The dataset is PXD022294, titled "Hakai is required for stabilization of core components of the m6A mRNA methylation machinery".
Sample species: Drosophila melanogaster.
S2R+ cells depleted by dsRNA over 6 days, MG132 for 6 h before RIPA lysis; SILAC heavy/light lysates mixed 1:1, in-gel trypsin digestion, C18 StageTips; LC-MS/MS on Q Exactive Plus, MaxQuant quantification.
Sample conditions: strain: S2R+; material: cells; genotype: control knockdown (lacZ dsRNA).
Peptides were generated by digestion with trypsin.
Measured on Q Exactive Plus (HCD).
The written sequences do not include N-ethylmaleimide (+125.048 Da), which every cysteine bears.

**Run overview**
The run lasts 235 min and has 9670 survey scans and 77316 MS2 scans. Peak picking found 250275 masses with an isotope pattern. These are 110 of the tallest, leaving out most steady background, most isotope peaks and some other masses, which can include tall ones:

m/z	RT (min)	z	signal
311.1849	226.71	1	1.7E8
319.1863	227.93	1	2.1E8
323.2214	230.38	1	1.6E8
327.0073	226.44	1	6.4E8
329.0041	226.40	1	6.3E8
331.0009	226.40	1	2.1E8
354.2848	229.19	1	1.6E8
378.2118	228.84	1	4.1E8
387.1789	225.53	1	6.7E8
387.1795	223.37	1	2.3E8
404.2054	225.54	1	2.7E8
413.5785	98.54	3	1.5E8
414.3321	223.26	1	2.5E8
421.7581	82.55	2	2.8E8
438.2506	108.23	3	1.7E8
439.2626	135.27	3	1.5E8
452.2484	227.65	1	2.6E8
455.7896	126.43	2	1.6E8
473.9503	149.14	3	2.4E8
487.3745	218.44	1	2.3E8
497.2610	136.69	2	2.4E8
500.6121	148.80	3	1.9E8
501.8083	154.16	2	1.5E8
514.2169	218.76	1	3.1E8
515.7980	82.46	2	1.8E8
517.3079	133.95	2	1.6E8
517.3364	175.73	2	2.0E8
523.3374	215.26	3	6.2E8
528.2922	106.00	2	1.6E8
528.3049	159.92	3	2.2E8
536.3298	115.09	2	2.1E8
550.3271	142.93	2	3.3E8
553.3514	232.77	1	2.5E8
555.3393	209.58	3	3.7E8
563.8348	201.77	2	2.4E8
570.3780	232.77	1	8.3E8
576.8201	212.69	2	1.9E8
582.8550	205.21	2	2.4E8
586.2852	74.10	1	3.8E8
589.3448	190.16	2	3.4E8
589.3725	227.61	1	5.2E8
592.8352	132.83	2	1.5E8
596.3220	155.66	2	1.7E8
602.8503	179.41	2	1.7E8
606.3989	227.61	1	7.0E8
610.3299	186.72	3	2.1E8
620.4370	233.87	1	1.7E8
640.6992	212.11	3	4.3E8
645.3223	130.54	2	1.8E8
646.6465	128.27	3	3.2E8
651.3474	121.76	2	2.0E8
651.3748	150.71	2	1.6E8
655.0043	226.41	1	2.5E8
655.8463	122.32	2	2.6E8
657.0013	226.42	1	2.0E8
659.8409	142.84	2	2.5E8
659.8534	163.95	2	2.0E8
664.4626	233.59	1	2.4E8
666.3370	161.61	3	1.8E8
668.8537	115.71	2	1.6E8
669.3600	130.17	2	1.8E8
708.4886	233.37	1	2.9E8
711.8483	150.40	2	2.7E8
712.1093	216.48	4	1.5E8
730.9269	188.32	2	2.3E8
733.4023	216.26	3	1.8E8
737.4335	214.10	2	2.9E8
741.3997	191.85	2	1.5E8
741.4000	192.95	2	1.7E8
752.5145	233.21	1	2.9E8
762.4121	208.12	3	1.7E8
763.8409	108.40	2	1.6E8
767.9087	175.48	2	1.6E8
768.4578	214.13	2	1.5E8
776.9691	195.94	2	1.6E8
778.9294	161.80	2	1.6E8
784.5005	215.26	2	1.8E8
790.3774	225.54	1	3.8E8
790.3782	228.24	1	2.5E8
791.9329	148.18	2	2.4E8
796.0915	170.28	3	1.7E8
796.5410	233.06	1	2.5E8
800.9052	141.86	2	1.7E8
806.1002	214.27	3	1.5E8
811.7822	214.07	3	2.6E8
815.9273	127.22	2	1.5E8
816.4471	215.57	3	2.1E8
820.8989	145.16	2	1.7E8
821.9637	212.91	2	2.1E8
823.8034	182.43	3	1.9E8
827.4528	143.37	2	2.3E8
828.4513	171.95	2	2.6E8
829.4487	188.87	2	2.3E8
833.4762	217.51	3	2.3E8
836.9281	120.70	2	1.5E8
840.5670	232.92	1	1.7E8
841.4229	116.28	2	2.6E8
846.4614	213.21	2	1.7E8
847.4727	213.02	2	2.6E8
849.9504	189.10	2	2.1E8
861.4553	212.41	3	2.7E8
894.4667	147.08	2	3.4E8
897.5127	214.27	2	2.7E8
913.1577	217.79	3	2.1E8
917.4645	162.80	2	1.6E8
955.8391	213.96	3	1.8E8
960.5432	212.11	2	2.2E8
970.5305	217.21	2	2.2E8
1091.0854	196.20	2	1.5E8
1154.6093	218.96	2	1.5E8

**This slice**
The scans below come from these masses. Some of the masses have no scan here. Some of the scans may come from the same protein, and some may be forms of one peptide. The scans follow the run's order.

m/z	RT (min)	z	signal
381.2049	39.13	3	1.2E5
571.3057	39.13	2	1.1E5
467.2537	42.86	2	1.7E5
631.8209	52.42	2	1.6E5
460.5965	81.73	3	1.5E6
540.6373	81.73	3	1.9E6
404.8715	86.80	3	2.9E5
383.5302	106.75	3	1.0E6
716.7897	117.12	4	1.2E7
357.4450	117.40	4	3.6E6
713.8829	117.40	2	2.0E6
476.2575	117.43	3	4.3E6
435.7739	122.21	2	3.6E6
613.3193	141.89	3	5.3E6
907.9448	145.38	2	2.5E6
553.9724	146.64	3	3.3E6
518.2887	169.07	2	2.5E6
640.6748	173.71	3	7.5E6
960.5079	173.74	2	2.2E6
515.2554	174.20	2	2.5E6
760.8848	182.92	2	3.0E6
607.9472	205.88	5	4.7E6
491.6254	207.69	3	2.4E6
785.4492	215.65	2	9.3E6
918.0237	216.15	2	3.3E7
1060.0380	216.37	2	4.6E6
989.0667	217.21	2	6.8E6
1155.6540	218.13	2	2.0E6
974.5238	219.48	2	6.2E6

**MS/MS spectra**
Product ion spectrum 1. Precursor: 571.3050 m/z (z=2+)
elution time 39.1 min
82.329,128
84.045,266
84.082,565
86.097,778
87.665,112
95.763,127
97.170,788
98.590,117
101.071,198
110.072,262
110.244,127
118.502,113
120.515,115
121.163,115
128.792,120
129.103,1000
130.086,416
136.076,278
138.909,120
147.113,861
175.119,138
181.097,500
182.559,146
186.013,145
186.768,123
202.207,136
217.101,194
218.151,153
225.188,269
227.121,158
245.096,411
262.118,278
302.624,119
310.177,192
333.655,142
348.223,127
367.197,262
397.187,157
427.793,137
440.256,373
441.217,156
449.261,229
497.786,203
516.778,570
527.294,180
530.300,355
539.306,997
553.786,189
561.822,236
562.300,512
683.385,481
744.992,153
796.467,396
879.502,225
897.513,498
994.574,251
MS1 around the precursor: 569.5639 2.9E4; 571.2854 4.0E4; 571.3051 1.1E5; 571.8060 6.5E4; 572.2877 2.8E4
Ranking:
1. M(ox)PTIINHTAK 99%
Source protein: SD09067p (CG3368, Q8T3K1)
Peak assignments: immonium K-NH3 84.082, immonium L/I 86.097, immonium H 110.072, y1-H2O 129.103, y1-NH3 130.086, y1 147.113, b2-CH4SO 181.097, a2 217.101, y2 218.151, b2 245.096, y8-H2O^2+ 440.256, b4-H2O 441.217, y8^2+ 449.261, y9^2+ 497.786, prec-CH4SO^2+ 539.306, prec-H2O^2+ 562.300, y6 683.385, y7 796.467, y8-H2O 879.502, y8 897.513, y9 994.574

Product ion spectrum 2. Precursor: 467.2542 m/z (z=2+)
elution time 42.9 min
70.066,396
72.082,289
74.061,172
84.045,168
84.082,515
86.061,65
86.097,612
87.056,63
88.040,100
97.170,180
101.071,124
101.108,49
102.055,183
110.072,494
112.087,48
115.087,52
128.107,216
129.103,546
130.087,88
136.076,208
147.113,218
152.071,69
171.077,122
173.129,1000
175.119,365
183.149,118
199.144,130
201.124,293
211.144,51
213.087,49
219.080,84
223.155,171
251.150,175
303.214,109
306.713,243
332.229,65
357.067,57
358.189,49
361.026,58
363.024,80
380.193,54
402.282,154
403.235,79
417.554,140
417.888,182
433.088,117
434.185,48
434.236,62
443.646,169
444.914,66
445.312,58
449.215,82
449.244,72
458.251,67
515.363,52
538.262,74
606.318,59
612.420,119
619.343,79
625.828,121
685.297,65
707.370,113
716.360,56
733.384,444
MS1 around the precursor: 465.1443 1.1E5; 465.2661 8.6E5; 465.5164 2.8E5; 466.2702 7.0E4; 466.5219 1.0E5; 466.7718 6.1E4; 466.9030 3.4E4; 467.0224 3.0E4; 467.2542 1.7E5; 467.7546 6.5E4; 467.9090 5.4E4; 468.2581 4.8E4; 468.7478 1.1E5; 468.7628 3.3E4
Ranking:
1. TVNTETLR 40%
2. anything else 60%
Source protein: SD09067p (CG3368, Q8T3K1), if the peptide is right
Peak assignments: immonium V 72.082, a1 74.061, immonium E-H2O 84.045, immonium L/I 86.097, immonium N 87.056, immonium E 102.055, immonium R-NH3 112.087, a2 173.129, y1 175.119, b2 201.124, y6-H2O^2+ 358.189, prec-H2O^2+ 458.251, y5 619.343, y6-NH3 716.360, y6 733.384

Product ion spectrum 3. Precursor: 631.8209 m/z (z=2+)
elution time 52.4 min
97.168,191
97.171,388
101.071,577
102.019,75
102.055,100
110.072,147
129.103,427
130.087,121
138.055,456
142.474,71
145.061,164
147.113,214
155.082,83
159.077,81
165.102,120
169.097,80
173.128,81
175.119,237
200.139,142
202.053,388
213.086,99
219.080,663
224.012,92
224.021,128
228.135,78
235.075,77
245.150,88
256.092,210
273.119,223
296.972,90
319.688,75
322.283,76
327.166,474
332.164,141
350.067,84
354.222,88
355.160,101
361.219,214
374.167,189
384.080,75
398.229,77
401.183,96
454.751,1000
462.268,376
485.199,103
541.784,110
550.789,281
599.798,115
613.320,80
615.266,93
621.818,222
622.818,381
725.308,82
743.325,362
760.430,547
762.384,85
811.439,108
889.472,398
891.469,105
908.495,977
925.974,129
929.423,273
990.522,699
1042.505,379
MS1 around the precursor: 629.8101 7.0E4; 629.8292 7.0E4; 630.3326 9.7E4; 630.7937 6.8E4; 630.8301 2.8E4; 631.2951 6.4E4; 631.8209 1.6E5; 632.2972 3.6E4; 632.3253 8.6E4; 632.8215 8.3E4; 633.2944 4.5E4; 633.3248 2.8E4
Ranking:
1. SGQTEQGITSVR 99%
Source protein: RING-type E3 ubiquitin transferase (CG11414, Q8IGT4)
Peak assignments: immonium Q 101.071, immonium E 102.055, b2 145.061, y1 175.119, b3-NH3 256.092, b3 273.119, y3 361.219, b4 374.167, y4 462.268, b5-H2O 485.199, y10-H2O^2+ 550.789, prec-H2O^2+ 622.818, y7 760.430, y8 889.472, y9 990.522

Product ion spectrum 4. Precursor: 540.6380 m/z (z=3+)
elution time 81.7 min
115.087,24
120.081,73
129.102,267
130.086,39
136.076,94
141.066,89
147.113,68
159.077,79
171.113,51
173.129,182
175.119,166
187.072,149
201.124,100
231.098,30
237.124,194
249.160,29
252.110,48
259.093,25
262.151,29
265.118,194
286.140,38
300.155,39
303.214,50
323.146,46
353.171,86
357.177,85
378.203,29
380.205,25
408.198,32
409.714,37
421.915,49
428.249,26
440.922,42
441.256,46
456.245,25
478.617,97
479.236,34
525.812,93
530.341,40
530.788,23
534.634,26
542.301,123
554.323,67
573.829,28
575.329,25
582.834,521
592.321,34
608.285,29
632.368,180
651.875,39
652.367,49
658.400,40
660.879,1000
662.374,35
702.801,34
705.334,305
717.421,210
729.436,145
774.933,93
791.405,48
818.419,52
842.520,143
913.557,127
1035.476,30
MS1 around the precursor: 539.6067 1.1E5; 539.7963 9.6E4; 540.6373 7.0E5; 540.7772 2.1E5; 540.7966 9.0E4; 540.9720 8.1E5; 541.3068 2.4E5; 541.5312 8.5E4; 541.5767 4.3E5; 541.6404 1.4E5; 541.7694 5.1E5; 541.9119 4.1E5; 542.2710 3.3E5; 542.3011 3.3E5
Ranking:
1. ADIGVGGHALAQNIKR 99%
Source protein: SD09067p (CG3368, Q8T3K1)
Peak assignments: a2 159.077, int. IG 171.113, y1 175.119, b2 187.072, int. GGH 252.110, int. DIG 286.140, b3 300.155, y2 303.214, int. GGHA 323.146, b4 357.177, a5 428.249, y13^3+ 440.922, y13^3+ M+1 441.256, b5 456.245, y14^3+ 478.617, y9^2+ 525.812, y4 530.341, prec-H2O^3+ 534.634, y10^2+ 554.323, y11^2+ 582.834, y12^2+ 632.368, y13-NH3^2+ 652.367, y5 658.400, y13^2+ 660.879, y14^2+ 717.421, y6 729.436, y15^2+ 774.933, y7 842.520, y8 913.557

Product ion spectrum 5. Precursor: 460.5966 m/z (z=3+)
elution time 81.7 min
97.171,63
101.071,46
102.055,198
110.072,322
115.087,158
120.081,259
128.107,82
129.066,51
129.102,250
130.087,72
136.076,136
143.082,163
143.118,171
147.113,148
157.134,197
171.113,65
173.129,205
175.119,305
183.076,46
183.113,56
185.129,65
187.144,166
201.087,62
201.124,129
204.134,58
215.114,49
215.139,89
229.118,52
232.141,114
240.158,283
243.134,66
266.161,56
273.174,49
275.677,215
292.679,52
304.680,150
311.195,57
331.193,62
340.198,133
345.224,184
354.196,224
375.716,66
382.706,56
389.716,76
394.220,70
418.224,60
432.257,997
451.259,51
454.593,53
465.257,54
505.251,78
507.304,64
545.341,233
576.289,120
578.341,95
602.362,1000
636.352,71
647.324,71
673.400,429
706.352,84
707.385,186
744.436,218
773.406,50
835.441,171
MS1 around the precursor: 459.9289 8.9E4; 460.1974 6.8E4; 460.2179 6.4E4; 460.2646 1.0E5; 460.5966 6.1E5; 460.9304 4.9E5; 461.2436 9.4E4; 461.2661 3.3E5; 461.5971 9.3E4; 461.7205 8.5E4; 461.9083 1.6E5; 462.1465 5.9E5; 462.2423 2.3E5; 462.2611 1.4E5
Ranking:
1. HKGAIEAAGLSIGR 99%
Source protein: SD09067p (CG3368, Q8T3K1)
Peak assignments: int. GA-CO 101.071, immonium E 102.055, immonium H 110.072, int. AA-CO 115.087, int. GA 129.066, int. AA 143.082, int. GL-CO 143.118, int. AI-CO 157.134, int. GL 171.113, int. LS-CO 173.129, y1 175.119, int. EA-H2O 183.076, int. LS-H2O 183.113, int. AI 185.129, int. EA 201.087, int. LS 201.124, y2-NH3 215.114, int. IE-CO 215.139, y2 232.141, int. IE 243.134, b2 266.161, y5^2+ 273.174, y6-H2O^2+ 292.679, y3 345.224, b7^2+ 354.196, b8^2+ 389.716, b4 394.220, b9^2+ 418.224, y4 432.257, prec-H2O^3+ 454.593, b5 507.304, y5 545.341, y6 602.362, b6 636.352, y7 673.400, b7 707.385, y8 744.436, b9 835.441

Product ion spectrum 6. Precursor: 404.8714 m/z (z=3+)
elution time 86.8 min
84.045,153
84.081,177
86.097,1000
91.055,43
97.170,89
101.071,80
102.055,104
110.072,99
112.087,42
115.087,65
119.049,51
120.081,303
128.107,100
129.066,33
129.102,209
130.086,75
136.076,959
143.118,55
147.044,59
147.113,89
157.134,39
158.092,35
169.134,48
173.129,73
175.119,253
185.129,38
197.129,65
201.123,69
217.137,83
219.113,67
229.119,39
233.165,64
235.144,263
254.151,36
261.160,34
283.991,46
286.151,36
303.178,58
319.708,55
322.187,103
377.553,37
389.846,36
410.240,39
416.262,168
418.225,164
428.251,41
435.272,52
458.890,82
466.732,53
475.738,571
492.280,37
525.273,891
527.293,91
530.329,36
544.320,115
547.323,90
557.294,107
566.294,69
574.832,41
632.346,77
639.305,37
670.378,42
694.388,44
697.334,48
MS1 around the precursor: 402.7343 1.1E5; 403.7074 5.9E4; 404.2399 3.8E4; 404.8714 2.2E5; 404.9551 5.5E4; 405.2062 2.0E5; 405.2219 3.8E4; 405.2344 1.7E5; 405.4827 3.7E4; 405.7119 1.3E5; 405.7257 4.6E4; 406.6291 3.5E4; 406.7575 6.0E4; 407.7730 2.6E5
Ranking:
1. YVDRDELFR 99%
Source protein: RING-type E3 ubiquitin transferase (CG11414, Q8IGT4)
Peak assignments: immonium E-H2O 84.045, immonium L/I 86.097, immonium E 102.055, immonium R-NH3 112.087, immonium F 120.081, immonium Y 136.076, y1-NH3 158.092, y1 175.119, int. LF-CO 233.165, a2 235.144, int. LF 261.160, y2 322.187, y6^2+ 418.225, y3 435.272, y7-H2O^2+ 466.732, y7^2+ 475.738, y8^2+ 525.273

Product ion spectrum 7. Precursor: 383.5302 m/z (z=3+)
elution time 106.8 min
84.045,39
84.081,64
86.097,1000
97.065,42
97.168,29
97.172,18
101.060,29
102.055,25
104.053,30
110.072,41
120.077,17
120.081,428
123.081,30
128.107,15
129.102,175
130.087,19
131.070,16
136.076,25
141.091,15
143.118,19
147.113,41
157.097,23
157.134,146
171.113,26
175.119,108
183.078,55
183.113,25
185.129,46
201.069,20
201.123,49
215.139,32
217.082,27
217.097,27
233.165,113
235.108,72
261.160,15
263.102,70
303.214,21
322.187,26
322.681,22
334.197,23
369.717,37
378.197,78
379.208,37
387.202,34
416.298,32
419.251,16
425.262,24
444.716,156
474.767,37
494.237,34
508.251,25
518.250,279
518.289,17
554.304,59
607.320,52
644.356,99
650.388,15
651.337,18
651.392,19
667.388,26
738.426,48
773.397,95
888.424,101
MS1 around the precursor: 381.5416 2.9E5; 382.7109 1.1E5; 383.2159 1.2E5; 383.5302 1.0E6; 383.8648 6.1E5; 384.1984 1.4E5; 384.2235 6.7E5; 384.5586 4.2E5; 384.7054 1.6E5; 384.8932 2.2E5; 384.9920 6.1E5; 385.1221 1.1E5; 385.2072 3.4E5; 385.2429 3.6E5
Ranking:
1. IFDECLKR 99%
Source protein: a variant or close relative of SD09067p (CG3368, Q8T3K1)
Peak assignments: immonium E-H2O 84.045, immonium K-NH3 84.081, immonium L/I 86.097, immonium E 102.055, immonium F 120.081, y1 175.119, a2 233.165, int. FD-CO 235.108, b2 261.160, int. FD 263.102, y2 303.214, y4^2+ 322.681, y5-H2O^2+ 378.197, y5^2+ 387.202, y3 416.298, y6^2+ 444.716, y7^2+ 518.250, y4 644.356, y5 773.397, y6 888.424
Likely interfering peptide: ALEVAIEHIR/3 at m/z 384.22, with b2 185.129, y3 425.262, y4 554.304, y5 667.388, y6 738.426

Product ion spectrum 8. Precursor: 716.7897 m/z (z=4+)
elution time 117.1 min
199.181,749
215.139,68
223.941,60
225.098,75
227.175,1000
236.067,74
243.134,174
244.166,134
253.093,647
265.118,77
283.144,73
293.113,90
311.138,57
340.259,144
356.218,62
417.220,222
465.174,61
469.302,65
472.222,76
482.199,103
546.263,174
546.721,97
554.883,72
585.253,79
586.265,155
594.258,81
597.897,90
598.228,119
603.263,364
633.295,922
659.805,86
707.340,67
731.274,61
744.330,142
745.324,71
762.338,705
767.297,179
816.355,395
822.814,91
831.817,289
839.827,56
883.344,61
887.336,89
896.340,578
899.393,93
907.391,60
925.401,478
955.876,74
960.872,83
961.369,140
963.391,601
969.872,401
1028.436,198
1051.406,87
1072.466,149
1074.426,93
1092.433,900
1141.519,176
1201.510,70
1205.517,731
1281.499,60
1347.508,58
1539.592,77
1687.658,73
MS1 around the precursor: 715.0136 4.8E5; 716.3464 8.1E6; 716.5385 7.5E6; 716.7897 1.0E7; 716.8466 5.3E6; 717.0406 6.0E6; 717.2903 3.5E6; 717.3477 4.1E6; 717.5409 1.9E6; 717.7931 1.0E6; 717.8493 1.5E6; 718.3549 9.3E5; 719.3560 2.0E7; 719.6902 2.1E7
Ranking: unassigned
Part of the spectrum fits: LLIEM(ox)TENCPK/2 at m/z 716.35, with b2 227.175, y2 244.166, b3 340.259, b4 469.302, y3 472.222, y4 586.265, y6 816.355, y7 963.391, y8 1092.433, y9 1205.517

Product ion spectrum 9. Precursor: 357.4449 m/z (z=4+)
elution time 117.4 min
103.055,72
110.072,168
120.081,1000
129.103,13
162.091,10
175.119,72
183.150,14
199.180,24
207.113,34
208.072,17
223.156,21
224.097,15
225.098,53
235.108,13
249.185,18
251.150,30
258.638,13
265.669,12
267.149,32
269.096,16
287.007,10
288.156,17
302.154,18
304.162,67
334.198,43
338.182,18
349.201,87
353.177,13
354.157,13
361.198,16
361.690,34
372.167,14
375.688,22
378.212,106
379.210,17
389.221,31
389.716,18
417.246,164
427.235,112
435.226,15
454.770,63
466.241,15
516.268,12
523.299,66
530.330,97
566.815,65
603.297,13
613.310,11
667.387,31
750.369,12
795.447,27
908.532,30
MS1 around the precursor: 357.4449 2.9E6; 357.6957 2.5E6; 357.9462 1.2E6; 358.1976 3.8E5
Ranking:
1. FFSHLQHLIER 99%
Source protein: SD09067p (CG3368, Q8T3K1)
Peak assignments: immonium H 110.072, immonium F 120.081, y1 175.119, int. FS-CO 207.113, int. HL-CO 223.156, int. SH 225.098, int. FS 235.108, int. HL 251.150, y4^2+ 265.669, a2 267.149, y2 304.162, y5^2+ 334.198, int. SHL 338.182, y8^3+ 349.201, int. FSH-H2O 354.157, int. FSH 372.167, y9^3+ 378.212, int. HLQ 379.210, y6-H2O^2+ 389.221, y6-NH3^2+ 389.716, y3 417.246, y10^3+ 427.235, y7^2+ 454.770, int. SHLQ 466.241, int. HLQH 516.268, y8^2+ 523.299, y4 530.330, y9^2+ 566.815, y5 667.387, y6 795.447, y7 908.532

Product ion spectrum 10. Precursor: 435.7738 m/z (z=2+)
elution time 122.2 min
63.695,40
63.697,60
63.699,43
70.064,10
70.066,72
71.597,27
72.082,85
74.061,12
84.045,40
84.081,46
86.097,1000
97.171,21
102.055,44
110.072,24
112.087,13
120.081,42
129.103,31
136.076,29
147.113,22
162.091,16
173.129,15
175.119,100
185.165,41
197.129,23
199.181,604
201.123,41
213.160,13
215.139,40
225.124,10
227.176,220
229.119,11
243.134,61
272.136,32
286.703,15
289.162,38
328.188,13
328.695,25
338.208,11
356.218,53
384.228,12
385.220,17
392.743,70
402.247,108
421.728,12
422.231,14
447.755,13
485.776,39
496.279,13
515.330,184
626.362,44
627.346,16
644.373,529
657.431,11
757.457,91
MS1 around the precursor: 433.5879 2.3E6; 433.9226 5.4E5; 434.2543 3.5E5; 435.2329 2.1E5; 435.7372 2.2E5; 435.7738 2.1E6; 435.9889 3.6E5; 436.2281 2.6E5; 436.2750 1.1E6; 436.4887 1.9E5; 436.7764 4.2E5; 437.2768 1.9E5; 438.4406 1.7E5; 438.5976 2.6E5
Ranking:
1. LLEILNR 98%
Source protein: SD09067p (CG3368, Q8T3K1)
Peak assignments: immonium E-H2O 84.045, immonium L/I 86.097, immonium E 102.055, immonium R-NH3 112.087, y1 175.119, a2 199.181, int. LE-CO 215.139, int. LE-H2O 225.124, b2 227.176, int. LE 243.134, y2-NH3 272.136, y2 289.162, b3-H2O 338.208, b3 356.218, y3-NH3 385.220, y3 402.247, y4 515.330, y5-H2O 626.362, y5-NH3 627.346, y5 644.373, y6 757.457

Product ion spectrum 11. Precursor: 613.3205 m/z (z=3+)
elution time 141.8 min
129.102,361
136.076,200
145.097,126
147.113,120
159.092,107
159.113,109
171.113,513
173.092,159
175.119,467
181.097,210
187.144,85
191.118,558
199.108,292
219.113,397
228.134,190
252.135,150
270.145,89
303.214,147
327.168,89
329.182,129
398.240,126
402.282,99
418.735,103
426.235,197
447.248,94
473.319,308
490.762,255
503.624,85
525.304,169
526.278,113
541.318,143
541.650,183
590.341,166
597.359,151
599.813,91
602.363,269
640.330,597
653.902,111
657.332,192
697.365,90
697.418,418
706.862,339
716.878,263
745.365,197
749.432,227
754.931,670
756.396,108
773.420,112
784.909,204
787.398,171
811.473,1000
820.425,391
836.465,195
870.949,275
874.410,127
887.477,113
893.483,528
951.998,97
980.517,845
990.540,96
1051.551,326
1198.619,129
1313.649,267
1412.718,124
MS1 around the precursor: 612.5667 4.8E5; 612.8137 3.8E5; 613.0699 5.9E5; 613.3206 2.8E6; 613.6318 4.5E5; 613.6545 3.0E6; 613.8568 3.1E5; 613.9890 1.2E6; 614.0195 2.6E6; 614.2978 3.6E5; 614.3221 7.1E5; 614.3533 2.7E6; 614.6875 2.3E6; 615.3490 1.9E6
Ranking:
1. PTAGVVDFASGSFEAVKR 90%
Peak assignments: int. TA-CO 145.097, a2 171.113, int. TA 173.092, y1 175.119, b2-H2O 181.097, int. FA-CO 191.118, b2 199.108, int. FA 219.113, int. AGV 228.134, b3-H2O 252.135, b3 270.145, y2 303.214, b4 327.168, int. TAGV 329.182, a5 398.240, y3 402.282, y7^2+ 418.735, b5 426.235, y8^2+ 447.248, y4 473.319, y9^2+ 490.762, b6 525.304, y10^2+ 526.278, y11^2+ 599.813, y5 602.363, b7 640.330, y12^2+ 657.332, y13^2+ 706.862, y6 749.432, y14^2+ 756.396, y15^2+ 784.909, b8 787.398, y16^2+ 820.425, y7 836.465, y17^2+ 870.949, y8 893.483, y9 980.517, y10 1051.551, y11 1198.619, y12 1313.649, y13 1412.718

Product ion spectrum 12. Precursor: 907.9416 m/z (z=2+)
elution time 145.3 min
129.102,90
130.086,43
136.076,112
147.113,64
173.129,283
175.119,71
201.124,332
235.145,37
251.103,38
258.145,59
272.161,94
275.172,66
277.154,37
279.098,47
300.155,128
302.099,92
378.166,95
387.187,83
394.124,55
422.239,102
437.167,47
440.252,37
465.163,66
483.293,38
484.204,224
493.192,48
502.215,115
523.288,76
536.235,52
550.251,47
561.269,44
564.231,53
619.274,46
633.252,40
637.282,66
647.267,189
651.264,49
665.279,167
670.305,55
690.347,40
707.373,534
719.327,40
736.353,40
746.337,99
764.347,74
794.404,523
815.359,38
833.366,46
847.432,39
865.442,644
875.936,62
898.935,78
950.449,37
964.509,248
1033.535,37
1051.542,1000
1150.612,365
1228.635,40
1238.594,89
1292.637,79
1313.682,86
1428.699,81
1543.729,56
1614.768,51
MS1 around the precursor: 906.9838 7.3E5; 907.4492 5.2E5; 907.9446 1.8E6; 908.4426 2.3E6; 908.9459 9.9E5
Ranking:
1. SLADDYVSVASPSTFQK 99%
Source protein: RING-type E3 ubiquitin transferase (CG11414, Q8IGT4)
Peak assignments: y1-H2O 129.102, y1-NH3 130.086, immonium Y 136.076, y1 147.113, a2 173.129, b2 201.124, int. DY-CO 251.103, y2-NH3 258.145, b3 272.161, y2 275.172, int. DY 279.098, int. LAD 300.155, int. ADD 302.099, int. DYV 378.166, b4 387.187, int. DDY 394.124, y3 422.239, int. ADDY 465.163, b5-H2O 484.204, int. DDYV 493.192, b5 502.215, y4 523.288, int. PSTFQ 561.269, a6 637.282, b6-H2O 647.267, b6 665.279, y6-NH3 690.347, y6 707.373, a7 736.353, b7-H2O 746.337, b7 764.347, y7 794.404, b8-H2O 833.366, y8-H2O 847.432, y8 865.442, prec-H2O^2+ 898.935, b9 950.449, y9 964.509, y10-H2O 1033.535, y10 1051.542, y11 1150.612, y12 1313.682, y13 1428.699, y14 1543.729, y15 1614.768

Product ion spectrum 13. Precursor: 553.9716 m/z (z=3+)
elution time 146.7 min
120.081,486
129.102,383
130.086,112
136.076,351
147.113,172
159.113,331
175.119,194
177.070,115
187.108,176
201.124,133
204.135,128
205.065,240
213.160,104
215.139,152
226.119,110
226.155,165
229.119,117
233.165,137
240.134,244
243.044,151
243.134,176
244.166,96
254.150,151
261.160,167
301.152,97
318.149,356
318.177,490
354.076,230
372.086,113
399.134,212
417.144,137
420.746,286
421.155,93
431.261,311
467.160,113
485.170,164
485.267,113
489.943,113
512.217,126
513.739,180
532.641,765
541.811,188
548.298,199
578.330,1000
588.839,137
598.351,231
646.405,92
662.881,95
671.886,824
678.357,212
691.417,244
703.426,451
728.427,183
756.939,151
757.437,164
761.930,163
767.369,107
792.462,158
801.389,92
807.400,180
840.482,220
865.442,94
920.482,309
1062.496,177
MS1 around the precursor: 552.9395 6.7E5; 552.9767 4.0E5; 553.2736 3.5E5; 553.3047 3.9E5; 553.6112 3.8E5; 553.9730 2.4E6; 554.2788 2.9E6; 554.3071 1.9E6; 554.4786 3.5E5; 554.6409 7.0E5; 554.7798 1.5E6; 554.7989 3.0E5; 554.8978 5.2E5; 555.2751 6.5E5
Ranking:
1. M(ox)GIFLLEHGVFRPK 99%
Source protein: SD09067p (CG3368, Q8T3K1)
Peak assignments: immonium F 120.081, y1-H2O 129.102, y1-NH3 130.086, y1 147.113, a2 177.070, b2 205.065, y2-H2O 226.155, y2 244.166, b3-CH4SO 254.150, b3 318.149, y7^2+ 420.746, y8^2+ 485.267, prec-CH4SO^3+ 532.641, y9^2+ 541.811, prec-NH3^3+ 548.298, y10^2+ 598.351, y5 646.405, y11-H2O^2+ 662.881, y11^2+ 671.886, y6 703.426, y12^2+ 728.427, y13^2+ 756.939, y13^2+ M+1 757.437, y7 840.482
Likely interfering peptide: CSTIFINGK/2 at m/z 554.28, with y2 204.135, y3 318.177, b3 417.144, y4 431.261, y5 578.330, y6 691.417, y7 792.462

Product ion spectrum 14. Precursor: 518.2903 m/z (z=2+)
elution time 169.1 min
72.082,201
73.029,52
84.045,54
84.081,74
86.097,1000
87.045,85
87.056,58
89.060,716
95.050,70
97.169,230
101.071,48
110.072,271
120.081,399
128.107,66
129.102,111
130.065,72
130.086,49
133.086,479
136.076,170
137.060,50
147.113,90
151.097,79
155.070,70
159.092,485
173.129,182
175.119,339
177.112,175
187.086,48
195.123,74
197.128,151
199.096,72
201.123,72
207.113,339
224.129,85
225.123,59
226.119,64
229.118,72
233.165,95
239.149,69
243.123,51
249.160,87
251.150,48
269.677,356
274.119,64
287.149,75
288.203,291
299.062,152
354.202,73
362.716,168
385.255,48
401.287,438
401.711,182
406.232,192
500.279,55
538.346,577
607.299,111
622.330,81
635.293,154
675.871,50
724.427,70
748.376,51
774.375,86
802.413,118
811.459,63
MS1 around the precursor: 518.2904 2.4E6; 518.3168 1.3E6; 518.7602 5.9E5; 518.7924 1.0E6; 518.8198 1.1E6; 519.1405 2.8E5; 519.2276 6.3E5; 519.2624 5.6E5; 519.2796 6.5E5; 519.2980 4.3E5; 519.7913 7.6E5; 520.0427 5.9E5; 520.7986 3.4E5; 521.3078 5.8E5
Ranking:
1. (pyro)-QLSWHLLR 99%
Source protein: SD09067p (CG3368, Q8T3K1)
Peak assignments: a1 84.045, immonium L/I 86.097, immonium Q 101.071, immonium H 110.072, immonium W 159.092, int. LS-CO 173.129, y1 175.119, a2 197.128, int. LS 201.123, b2-H2O 207.113, b2 225.123, int. HL 251.150, y4^2+ 269.677, int. SW 274.119, y2 288.203, y5-NH3^2+ 354.202, y5^2+ 362.716, y3 401.287, y6^2+ 406.232, y4 538.346, a5 607.299, b5 635.293, y5 724.427, b6 748.376, y6 811.459

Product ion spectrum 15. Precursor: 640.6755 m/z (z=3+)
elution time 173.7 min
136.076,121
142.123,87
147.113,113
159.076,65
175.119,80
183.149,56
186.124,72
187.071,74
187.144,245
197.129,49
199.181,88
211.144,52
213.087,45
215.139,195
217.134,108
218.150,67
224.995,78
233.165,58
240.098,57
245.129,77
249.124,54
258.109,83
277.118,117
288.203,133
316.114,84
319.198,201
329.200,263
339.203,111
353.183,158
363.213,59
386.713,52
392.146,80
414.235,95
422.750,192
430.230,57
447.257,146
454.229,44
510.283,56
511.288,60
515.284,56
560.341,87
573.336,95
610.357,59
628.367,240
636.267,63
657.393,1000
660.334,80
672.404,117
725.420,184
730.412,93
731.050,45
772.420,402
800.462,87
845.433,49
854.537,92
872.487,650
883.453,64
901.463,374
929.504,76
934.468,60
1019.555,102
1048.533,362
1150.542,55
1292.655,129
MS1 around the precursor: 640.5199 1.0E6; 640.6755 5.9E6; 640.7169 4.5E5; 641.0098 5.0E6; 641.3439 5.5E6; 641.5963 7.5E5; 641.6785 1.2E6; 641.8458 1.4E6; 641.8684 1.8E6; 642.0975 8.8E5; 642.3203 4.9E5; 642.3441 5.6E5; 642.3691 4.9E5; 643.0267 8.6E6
Ranking:
1. LTGKLDPFFEDPLQTAK 99%
Source protein: SD09067p (CG3368, Q8T3K1)
Peak assignments: y1 147.113, int. TG 159.076, int. PL-CO 183.149, int. GK 186.124, a2 187.144, b2-H2O 197.129, int. PL 211.144, int. DP 213.087, b2 215.139, int. PF-CO 217.134, y2 218.150, int. PF 245.129, int. FE-CO 249.124, int. FE 277.118, y3 319.198, y6^2+ 329.200, int. PLQ 339.203, b7^2+ 363.213, y7^2+ 386.713, int. FED 392.146, int. GKLD 414.235, y4-NH3 430.230, y4 447.257, int. DPLQ 454.229, b9^2+ 510.283, int. PLQTA 511.288, y5 560.341, b6-H2O 610.357, b6 628.367, int. PFFED 636.267, y6 657.393, b7 725.420, y7 772.420, b8 872.487, y8-H2O 883.453, y8 901.463, b9 1019.555, y9 1048.533, y11 1292.655

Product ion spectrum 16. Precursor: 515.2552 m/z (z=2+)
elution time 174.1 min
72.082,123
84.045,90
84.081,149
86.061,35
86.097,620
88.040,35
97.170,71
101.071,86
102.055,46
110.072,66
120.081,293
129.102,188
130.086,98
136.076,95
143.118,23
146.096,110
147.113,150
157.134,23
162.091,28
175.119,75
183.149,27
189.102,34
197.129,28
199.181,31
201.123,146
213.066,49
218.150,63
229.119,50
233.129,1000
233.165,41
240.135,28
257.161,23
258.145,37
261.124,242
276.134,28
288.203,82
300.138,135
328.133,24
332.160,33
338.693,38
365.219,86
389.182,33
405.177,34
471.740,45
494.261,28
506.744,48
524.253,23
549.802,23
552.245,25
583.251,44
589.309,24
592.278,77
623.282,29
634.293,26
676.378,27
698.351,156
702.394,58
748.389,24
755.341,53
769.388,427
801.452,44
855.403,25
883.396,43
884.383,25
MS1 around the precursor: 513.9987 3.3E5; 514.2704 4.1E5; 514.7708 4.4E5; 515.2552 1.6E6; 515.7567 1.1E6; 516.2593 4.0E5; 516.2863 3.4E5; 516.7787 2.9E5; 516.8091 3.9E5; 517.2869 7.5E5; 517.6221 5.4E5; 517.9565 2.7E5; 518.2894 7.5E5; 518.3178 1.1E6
Ranking: unknown

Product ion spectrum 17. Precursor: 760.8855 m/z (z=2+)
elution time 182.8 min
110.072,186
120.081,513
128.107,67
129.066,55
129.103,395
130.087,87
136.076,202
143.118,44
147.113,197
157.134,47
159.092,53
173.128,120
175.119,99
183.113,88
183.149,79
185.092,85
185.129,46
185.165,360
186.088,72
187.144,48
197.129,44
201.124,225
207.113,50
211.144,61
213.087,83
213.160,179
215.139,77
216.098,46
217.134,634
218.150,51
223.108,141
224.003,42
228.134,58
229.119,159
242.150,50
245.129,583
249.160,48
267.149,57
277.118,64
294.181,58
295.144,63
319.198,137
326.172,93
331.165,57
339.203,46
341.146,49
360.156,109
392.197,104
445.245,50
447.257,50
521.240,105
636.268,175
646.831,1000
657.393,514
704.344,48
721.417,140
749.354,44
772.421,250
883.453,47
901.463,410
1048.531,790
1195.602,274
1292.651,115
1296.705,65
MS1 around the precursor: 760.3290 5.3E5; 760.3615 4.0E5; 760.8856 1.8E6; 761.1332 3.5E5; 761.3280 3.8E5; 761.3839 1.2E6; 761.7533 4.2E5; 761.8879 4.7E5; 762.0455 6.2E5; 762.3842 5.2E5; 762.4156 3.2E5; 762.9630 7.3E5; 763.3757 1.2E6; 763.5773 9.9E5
Relative to scan 15, the neutral mass is about 399.25 Da lighter. The peaks in common include that scan's y2, y3, y4, y6, y7, y8, y9 and y11. Moved by the same mass: scan 15's b6 to 229.119 (b2 here), b7 to 326.172 (b3 here).
Ranking:
1. LDPFFEDPLQTAK 99%
Source protein: SD09067p (CG3368, Q8T3K1)
Peak assignments: immonium F 120.081, y1-H2O 129.103, y1-NH3 130.087, y1 147.113, int. PL-CO 183.149, int. DP-CO 185.092, a2 201.124, int. PL 211.144, int. DP 213.087, int. PF-CO 217.134, y2 218.150, b2 229.119, int. LQ 242.150, int. PF 245.129, int. FF-CO 267.149, int. FE 277.118, int. FF 295.144, y3 319.198, b3 326.172, int. PLQ 339.203, int. DPF 360.156, int. PFF 392.197, y4 447.257, int. PFFE 521.240, int. PFFED 636.268, y11^2+ 646.831, y6 657.393, y12^2+ 704.344, b6 749.354, y7 772.421, y8-H2O 883.453, y8 901.463, y9 1048.531, y10 1195.602, y11 1292.651

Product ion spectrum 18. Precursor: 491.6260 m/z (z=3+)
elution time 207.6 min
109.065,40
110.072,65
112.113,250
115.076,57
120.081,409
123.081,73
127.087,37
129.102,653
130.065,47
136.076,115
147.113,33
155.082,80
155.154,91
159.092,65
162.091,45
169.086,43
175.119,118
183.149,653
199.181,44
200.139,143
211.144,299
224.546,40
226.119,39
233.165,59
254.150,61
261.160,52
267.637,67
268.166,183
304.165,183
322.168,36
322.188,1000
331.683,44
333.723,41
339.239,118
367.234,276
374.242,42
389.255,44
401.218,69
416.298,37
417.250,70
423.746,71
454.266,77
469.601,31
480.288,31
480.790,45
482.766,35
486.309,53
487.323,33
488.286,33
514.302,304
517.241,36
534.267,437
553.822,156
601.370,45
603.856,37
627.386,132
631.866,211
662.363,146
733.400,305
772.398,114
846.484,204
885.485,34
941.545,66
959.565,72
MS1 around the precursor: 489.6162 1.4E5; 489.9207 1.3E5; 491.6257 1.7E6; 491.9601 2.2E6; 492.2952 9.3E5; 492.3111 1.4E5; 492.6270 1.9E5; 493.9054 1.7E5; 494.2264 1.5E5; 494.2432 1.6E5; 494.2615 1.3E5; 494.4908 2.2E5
Ranking: no confident match

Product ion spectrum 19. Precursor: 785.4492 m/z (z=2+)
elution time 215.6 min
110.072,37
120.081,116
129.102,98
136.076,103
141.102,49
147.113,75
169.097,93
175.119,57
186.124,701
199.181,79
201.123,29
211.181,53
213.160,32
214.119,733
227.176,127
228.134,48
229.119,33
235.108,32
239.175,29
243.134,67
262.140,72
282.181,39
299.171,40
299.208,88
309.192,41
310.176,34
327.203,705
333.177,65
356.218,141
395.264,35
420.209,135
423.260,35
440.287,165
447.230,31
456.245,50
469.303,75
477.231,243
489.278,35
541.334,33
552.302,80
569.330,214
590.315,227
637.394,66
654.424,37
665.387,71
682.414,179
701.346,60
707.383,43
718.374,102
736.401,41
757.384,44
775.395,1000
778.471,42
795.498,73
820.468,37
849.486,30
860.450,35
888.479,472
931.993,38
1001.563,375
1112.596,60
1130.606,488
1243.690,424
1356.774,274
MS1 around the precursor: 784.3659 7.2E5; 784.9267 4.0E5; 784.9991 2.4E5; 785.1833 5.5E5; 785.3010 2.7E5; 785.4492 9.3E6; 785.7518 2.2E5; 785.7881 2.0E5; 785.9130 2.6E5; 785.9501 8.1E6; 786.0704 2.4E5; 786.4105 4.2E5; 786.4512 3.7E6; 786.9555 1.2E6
Ranking:
1. NVLLELLGQLGSADK 99%
Source protein: SD09067p (CG3368, Q8T3K1)
Peak assignments: y1-H2O 129.102, y1 147.113, a2 186.124, int. LL-CO 199.181, int. VL 213.160, b2 214.119, int. LL 227.176, int. LE 243.134, y2 262.140, int. LGQ 299.171, a3 299.208, b3-H2O 309.192, b3-NH3 310.176, b3 327.203, y3 333.177, int. LLE 356.218, y4 420.209, b4-NH3 423.260, b4 440.287, int. LLEL 469.303, y5 477.231, a5 541.334, b5-NH3 552.302, b5 569.330, y6 590.315, b6-NH3 665.387, b6 682.414, y7-NH3 701.346, y7 718.374, y8-H2O 757.384, y8 775.395, b7-NH3 778.471, b7 795.498, y9 888.479, y10 1001.563, y11-H2O 1112.596, y11 1130.606, y12 1243.690, y13 1356.774

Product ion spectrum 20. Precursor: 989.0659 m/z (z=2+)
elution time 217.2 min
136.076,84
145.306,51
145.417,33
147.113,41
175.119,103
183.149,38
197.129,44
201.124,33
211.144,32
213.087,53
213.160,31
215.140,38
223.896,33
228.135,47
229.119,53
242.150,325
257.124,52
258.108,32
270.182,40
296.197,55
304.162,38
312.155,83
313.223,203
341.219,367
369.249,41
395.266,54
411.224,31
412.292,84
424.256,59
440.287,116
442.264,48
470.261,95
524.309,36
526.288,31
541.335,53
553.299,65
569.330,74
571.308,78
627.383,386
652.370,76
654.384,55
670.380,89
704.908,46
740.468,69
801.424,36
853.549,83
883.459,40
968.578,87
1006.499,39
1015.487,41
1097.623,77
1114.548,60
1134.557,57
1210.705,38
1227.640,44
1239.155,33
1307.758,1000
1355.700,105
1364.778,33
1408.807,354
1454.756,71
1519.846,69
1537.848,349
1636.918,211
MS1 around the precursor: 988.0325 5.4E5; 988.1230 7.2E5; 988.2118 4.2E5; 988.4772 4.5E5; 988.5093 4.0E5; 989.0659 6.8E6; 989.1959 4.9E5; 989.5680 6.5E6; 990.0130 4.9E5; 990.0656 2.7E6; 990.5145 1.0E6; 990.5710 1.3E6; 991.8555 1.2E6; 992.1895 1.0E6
Ranking:
1. AGLVVETPLEDLLPLLER 99%
Source protein: SD09067p (CG3368, Q8T3K1)
Peak assignments: y1 175.119, int. PL-CO 183.149, int. VE-CO 201.124, int. PL 211.144, int. LV 213.160, int. VE 229.119, b3 242.150, int. GLV 270.182, y2 304.162, a4 313.223, b4 341.219, int. GLVV 369.249, a5 412.292, b5 440.287, a6 541.335, b6 569.330, y5 627.383, b7-H2O 652.370, y11^2+ 654.384, b7 670.380, y12^2+ 704.908, y6 740.468, y7 853.549, y8 968.578, y9 1097.623, y10 1210.705, y11 1307.758, y12 1408.807, y13-H2O 1519.846, y13 1537.848, y14 1636.918

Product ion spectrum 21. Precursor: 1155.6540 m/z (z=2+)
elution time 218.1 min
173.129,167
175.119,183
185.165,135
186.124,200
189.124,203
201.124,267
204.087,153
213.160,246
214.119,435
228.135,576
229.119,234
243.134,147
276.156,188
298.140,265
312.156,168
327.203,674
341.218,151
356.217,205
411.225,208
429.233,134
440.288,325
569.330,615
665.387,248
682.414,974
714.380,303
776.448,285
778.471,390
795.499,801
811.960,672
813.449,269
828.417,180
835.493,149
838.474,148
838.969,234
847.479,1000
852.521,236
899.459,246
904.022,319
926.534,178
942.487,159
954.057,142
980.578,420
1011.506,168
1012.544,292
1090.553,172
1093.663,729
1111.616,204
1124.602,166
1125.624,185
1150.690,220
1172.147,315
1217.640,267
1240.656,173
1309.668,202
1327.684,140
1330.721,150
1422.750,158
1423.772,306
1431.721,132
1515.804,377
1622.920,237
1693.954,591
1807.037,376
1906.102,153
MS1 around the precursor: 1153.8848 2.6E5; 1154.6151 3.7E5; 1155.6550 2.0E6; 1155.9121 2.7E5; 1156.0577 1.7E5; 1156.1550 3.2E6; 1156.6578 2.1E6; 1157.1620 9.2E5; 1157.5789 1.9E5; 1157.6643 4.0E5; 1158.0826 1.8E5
Compared with scan 19, this peptide measures about 740.41 Da heavier. Recurring here: that scan's b2, b3, b4, b5, b6 and b7. Shifted by that mass: scan 19's y5 to 1217.640 (y13 here), y6 to 1330.721 (y14 here), y8 to 1515.804 (y16 here).
Ranking:
1. NVLLELLGQLGSADKAALVESLG 99%
Source protein: SD09067p (CG3368, Q8T3K1)
Peak assignments: int. SL-CO 173.129, int. VL-CO 185.165, a2 186.124, y2 189.124, int. SL 201.124, int. VL 213.160, b2 214.119, int. VE 229.119, int. LE 243.134, y3 276.156, b3 327.203, int. LLE 356.217, int. LVES 429.233, b4 440.288, b5 569.330, b6-NH3 665.387, b6 682.414, b15^2+ 776.448, b7-NH3 778.471, b7 795.499, b16^2+ 811.960, b8-NH3 835.493, b17-H2O^2+ 838.474, b17-NH3^2+ 838.969, b17^2+ 847.479, b8 852.521, b18^2+ 904.022, b9 980.578, b10 1093.663, b11 1150.690, y13 1217.640, y14 1330.721, b14 1423.772, y16 1515.804, b16 1622.920, b17 1693.954, b18 1807.037, b19 1906.102

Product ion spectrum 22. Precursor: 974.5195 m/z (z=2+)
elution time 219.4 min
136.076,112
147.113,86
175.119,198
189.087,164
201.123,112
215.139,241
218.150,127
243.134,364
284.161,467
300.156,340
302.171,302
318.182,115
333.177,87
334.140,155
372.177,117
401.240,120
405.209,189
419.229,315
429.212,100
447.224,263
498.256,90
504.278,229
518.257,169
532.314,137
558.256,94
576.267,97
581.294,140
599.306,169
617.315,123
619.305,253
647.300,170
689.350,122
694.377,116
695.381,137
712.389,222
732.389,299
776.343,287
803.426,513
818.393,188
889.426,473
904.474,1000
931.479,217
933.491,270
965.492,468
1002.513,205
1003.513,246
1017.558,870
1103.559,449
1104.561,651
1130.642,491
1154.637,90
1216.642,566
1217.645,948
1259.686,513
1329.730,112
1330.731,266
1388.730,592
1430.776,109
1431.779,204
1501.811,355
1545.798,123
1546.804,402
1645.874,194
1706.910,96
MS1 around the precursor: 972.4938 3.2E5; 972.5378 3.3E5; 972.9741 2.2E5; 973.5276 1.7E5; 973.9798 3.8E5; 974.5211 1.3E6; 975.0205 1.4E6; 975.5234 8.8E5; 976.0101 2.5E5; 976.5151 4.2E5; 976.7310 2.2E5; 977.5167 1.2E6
Ranking:
1. LEGFLEELLTALDVTER 99%
Source protein: SD09067p (CG3368, Q8T3K1)
Peak assignments: y1 175.119, int. VT 201.123, a2 215.139, b2 243.134, b3 300.156, int. GFL 318.182, int. EGF 334.140, int. LEE 372.177, y3 405.209, a4 419.229, b4-H2O 429.212, b4 447.224, y4 504.278, y5 619.305, b6 689.350, y6 732.389, y7 803.426, b7 818.393, y8 904.474, b8 931.479, y9 1017.558, y10 1130.642, b11 1216.642, y11 1259.686, b12 1329.730, y12 1388.730, y13 1501.811
Likely interfering peptide: TSIVDTIITIIEENADAK/2 at m/z 973.52, with y1 147.113, b2 189.087, y2 218.150, b3 302.171, y3 333.177, b4 401.240, y5 518.257, b6 617.315, y6 647.300, y7 776.343, y8 889.426, y9 1002.513, y10 1103.559, y13 1430.776, y14 1545.798

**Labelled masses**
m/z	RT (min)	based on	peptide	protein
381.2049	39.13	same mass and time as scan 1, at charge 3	M(ox)PTIINHTAK	SD09067p (Q8T3K1)
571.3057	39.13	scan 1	M(ox)PTIINHTAK	SD09067p (Q8T3K1)
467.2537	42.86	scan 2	TVNTETLR (only a guess)	SD09067p (Q8T3K1), if the peptide is right
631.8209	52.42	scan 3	SGQTEQGITSVR	RING-type E3 ubiquitin transferase (Q8IGT4)
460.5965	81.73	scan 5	HKGAIEAAGLSIGR	SD09067p (Q8T3K1)
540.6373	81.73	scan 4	ADIGVGGHALAQNIKR	SD09067p (Q8T3K1)
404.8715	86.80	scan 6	YVDRDELFR	RING-type E3 ubiquitin transferase (Q8IGT4)
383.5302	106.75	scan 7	IFDECLKR	a variant or close relative of SD09067p (Q8T3K1)
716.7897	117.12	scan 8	unknown	-
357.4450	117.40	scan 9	FFSHLQHLIER	SD09067p (Q8T3K1)
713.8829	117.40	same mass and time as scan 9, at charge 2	FFSHLQHLIER	SD09067p (Q8T3K1)
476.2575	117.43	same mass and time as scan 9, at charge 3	FFSHLQHLIER	SD09067p (Q8T3K1)
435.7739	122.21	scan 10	LLEILNR	SD09067p (Q8T3K1)
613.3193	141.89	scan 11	PTAGVVDFASGSFEAVKR	-
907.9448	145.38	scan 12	SLADDYVSVASPSTFQK	RING-type E3 ubiquitin transferase (Q8IGT4)
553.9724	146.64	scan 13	M(ox)GIFLLEHGVFRPK	SD09067p (Q8T3K1)
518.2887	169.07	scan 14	(pyro)-QLSWHLLR	SD09067p (Q8T3K1)
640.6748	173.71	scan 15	LTGKLDPFFEDPLQTAK	SD09067p (Q8T3K1)
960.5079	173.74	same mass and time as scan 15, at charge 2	LTGKLDPFFEDPLQTAK	SD09067p (Q8T3K1)
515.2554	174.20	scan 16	unknown	-
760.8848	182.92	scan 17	LDPFFEDPLQTAK	SD09067p (Q8T3K1)
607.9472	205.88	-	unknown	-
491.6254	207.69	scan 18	unknown	-
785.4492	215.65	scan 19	NVLLELLGQLGSADK	SD09067p (Q8T3K1)
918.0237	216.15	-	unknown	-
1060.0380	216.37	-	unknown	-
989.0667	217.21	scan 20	AGLVVETPLEDLLPLLER	SD09067p (Q8T3K1)
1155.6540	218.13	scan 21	NVLLELLGQLGSADKAALVESLG	SD09067p (Q8T3K1)
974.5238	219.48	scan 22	LEGFLEELLTALDVTER	SD09067p (Q8T3K1)

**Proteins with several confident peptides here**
- Scans 1, 4, 5, 7, 9, 10, 13, 14, 15, 17, 19, 20, 21 and 22: 14 peptides of SD09067p (CG3368, Q8T3K1) or of its close relatives. Scan 2 may belong here too.
- Scans 3, 6 and 12: 3 peptides of RING-type E3 ubiquitin transferase (CG11414, Q8IGT4). These scans cover residues 216-224, 317-328 and 510-526 of its 867 residues.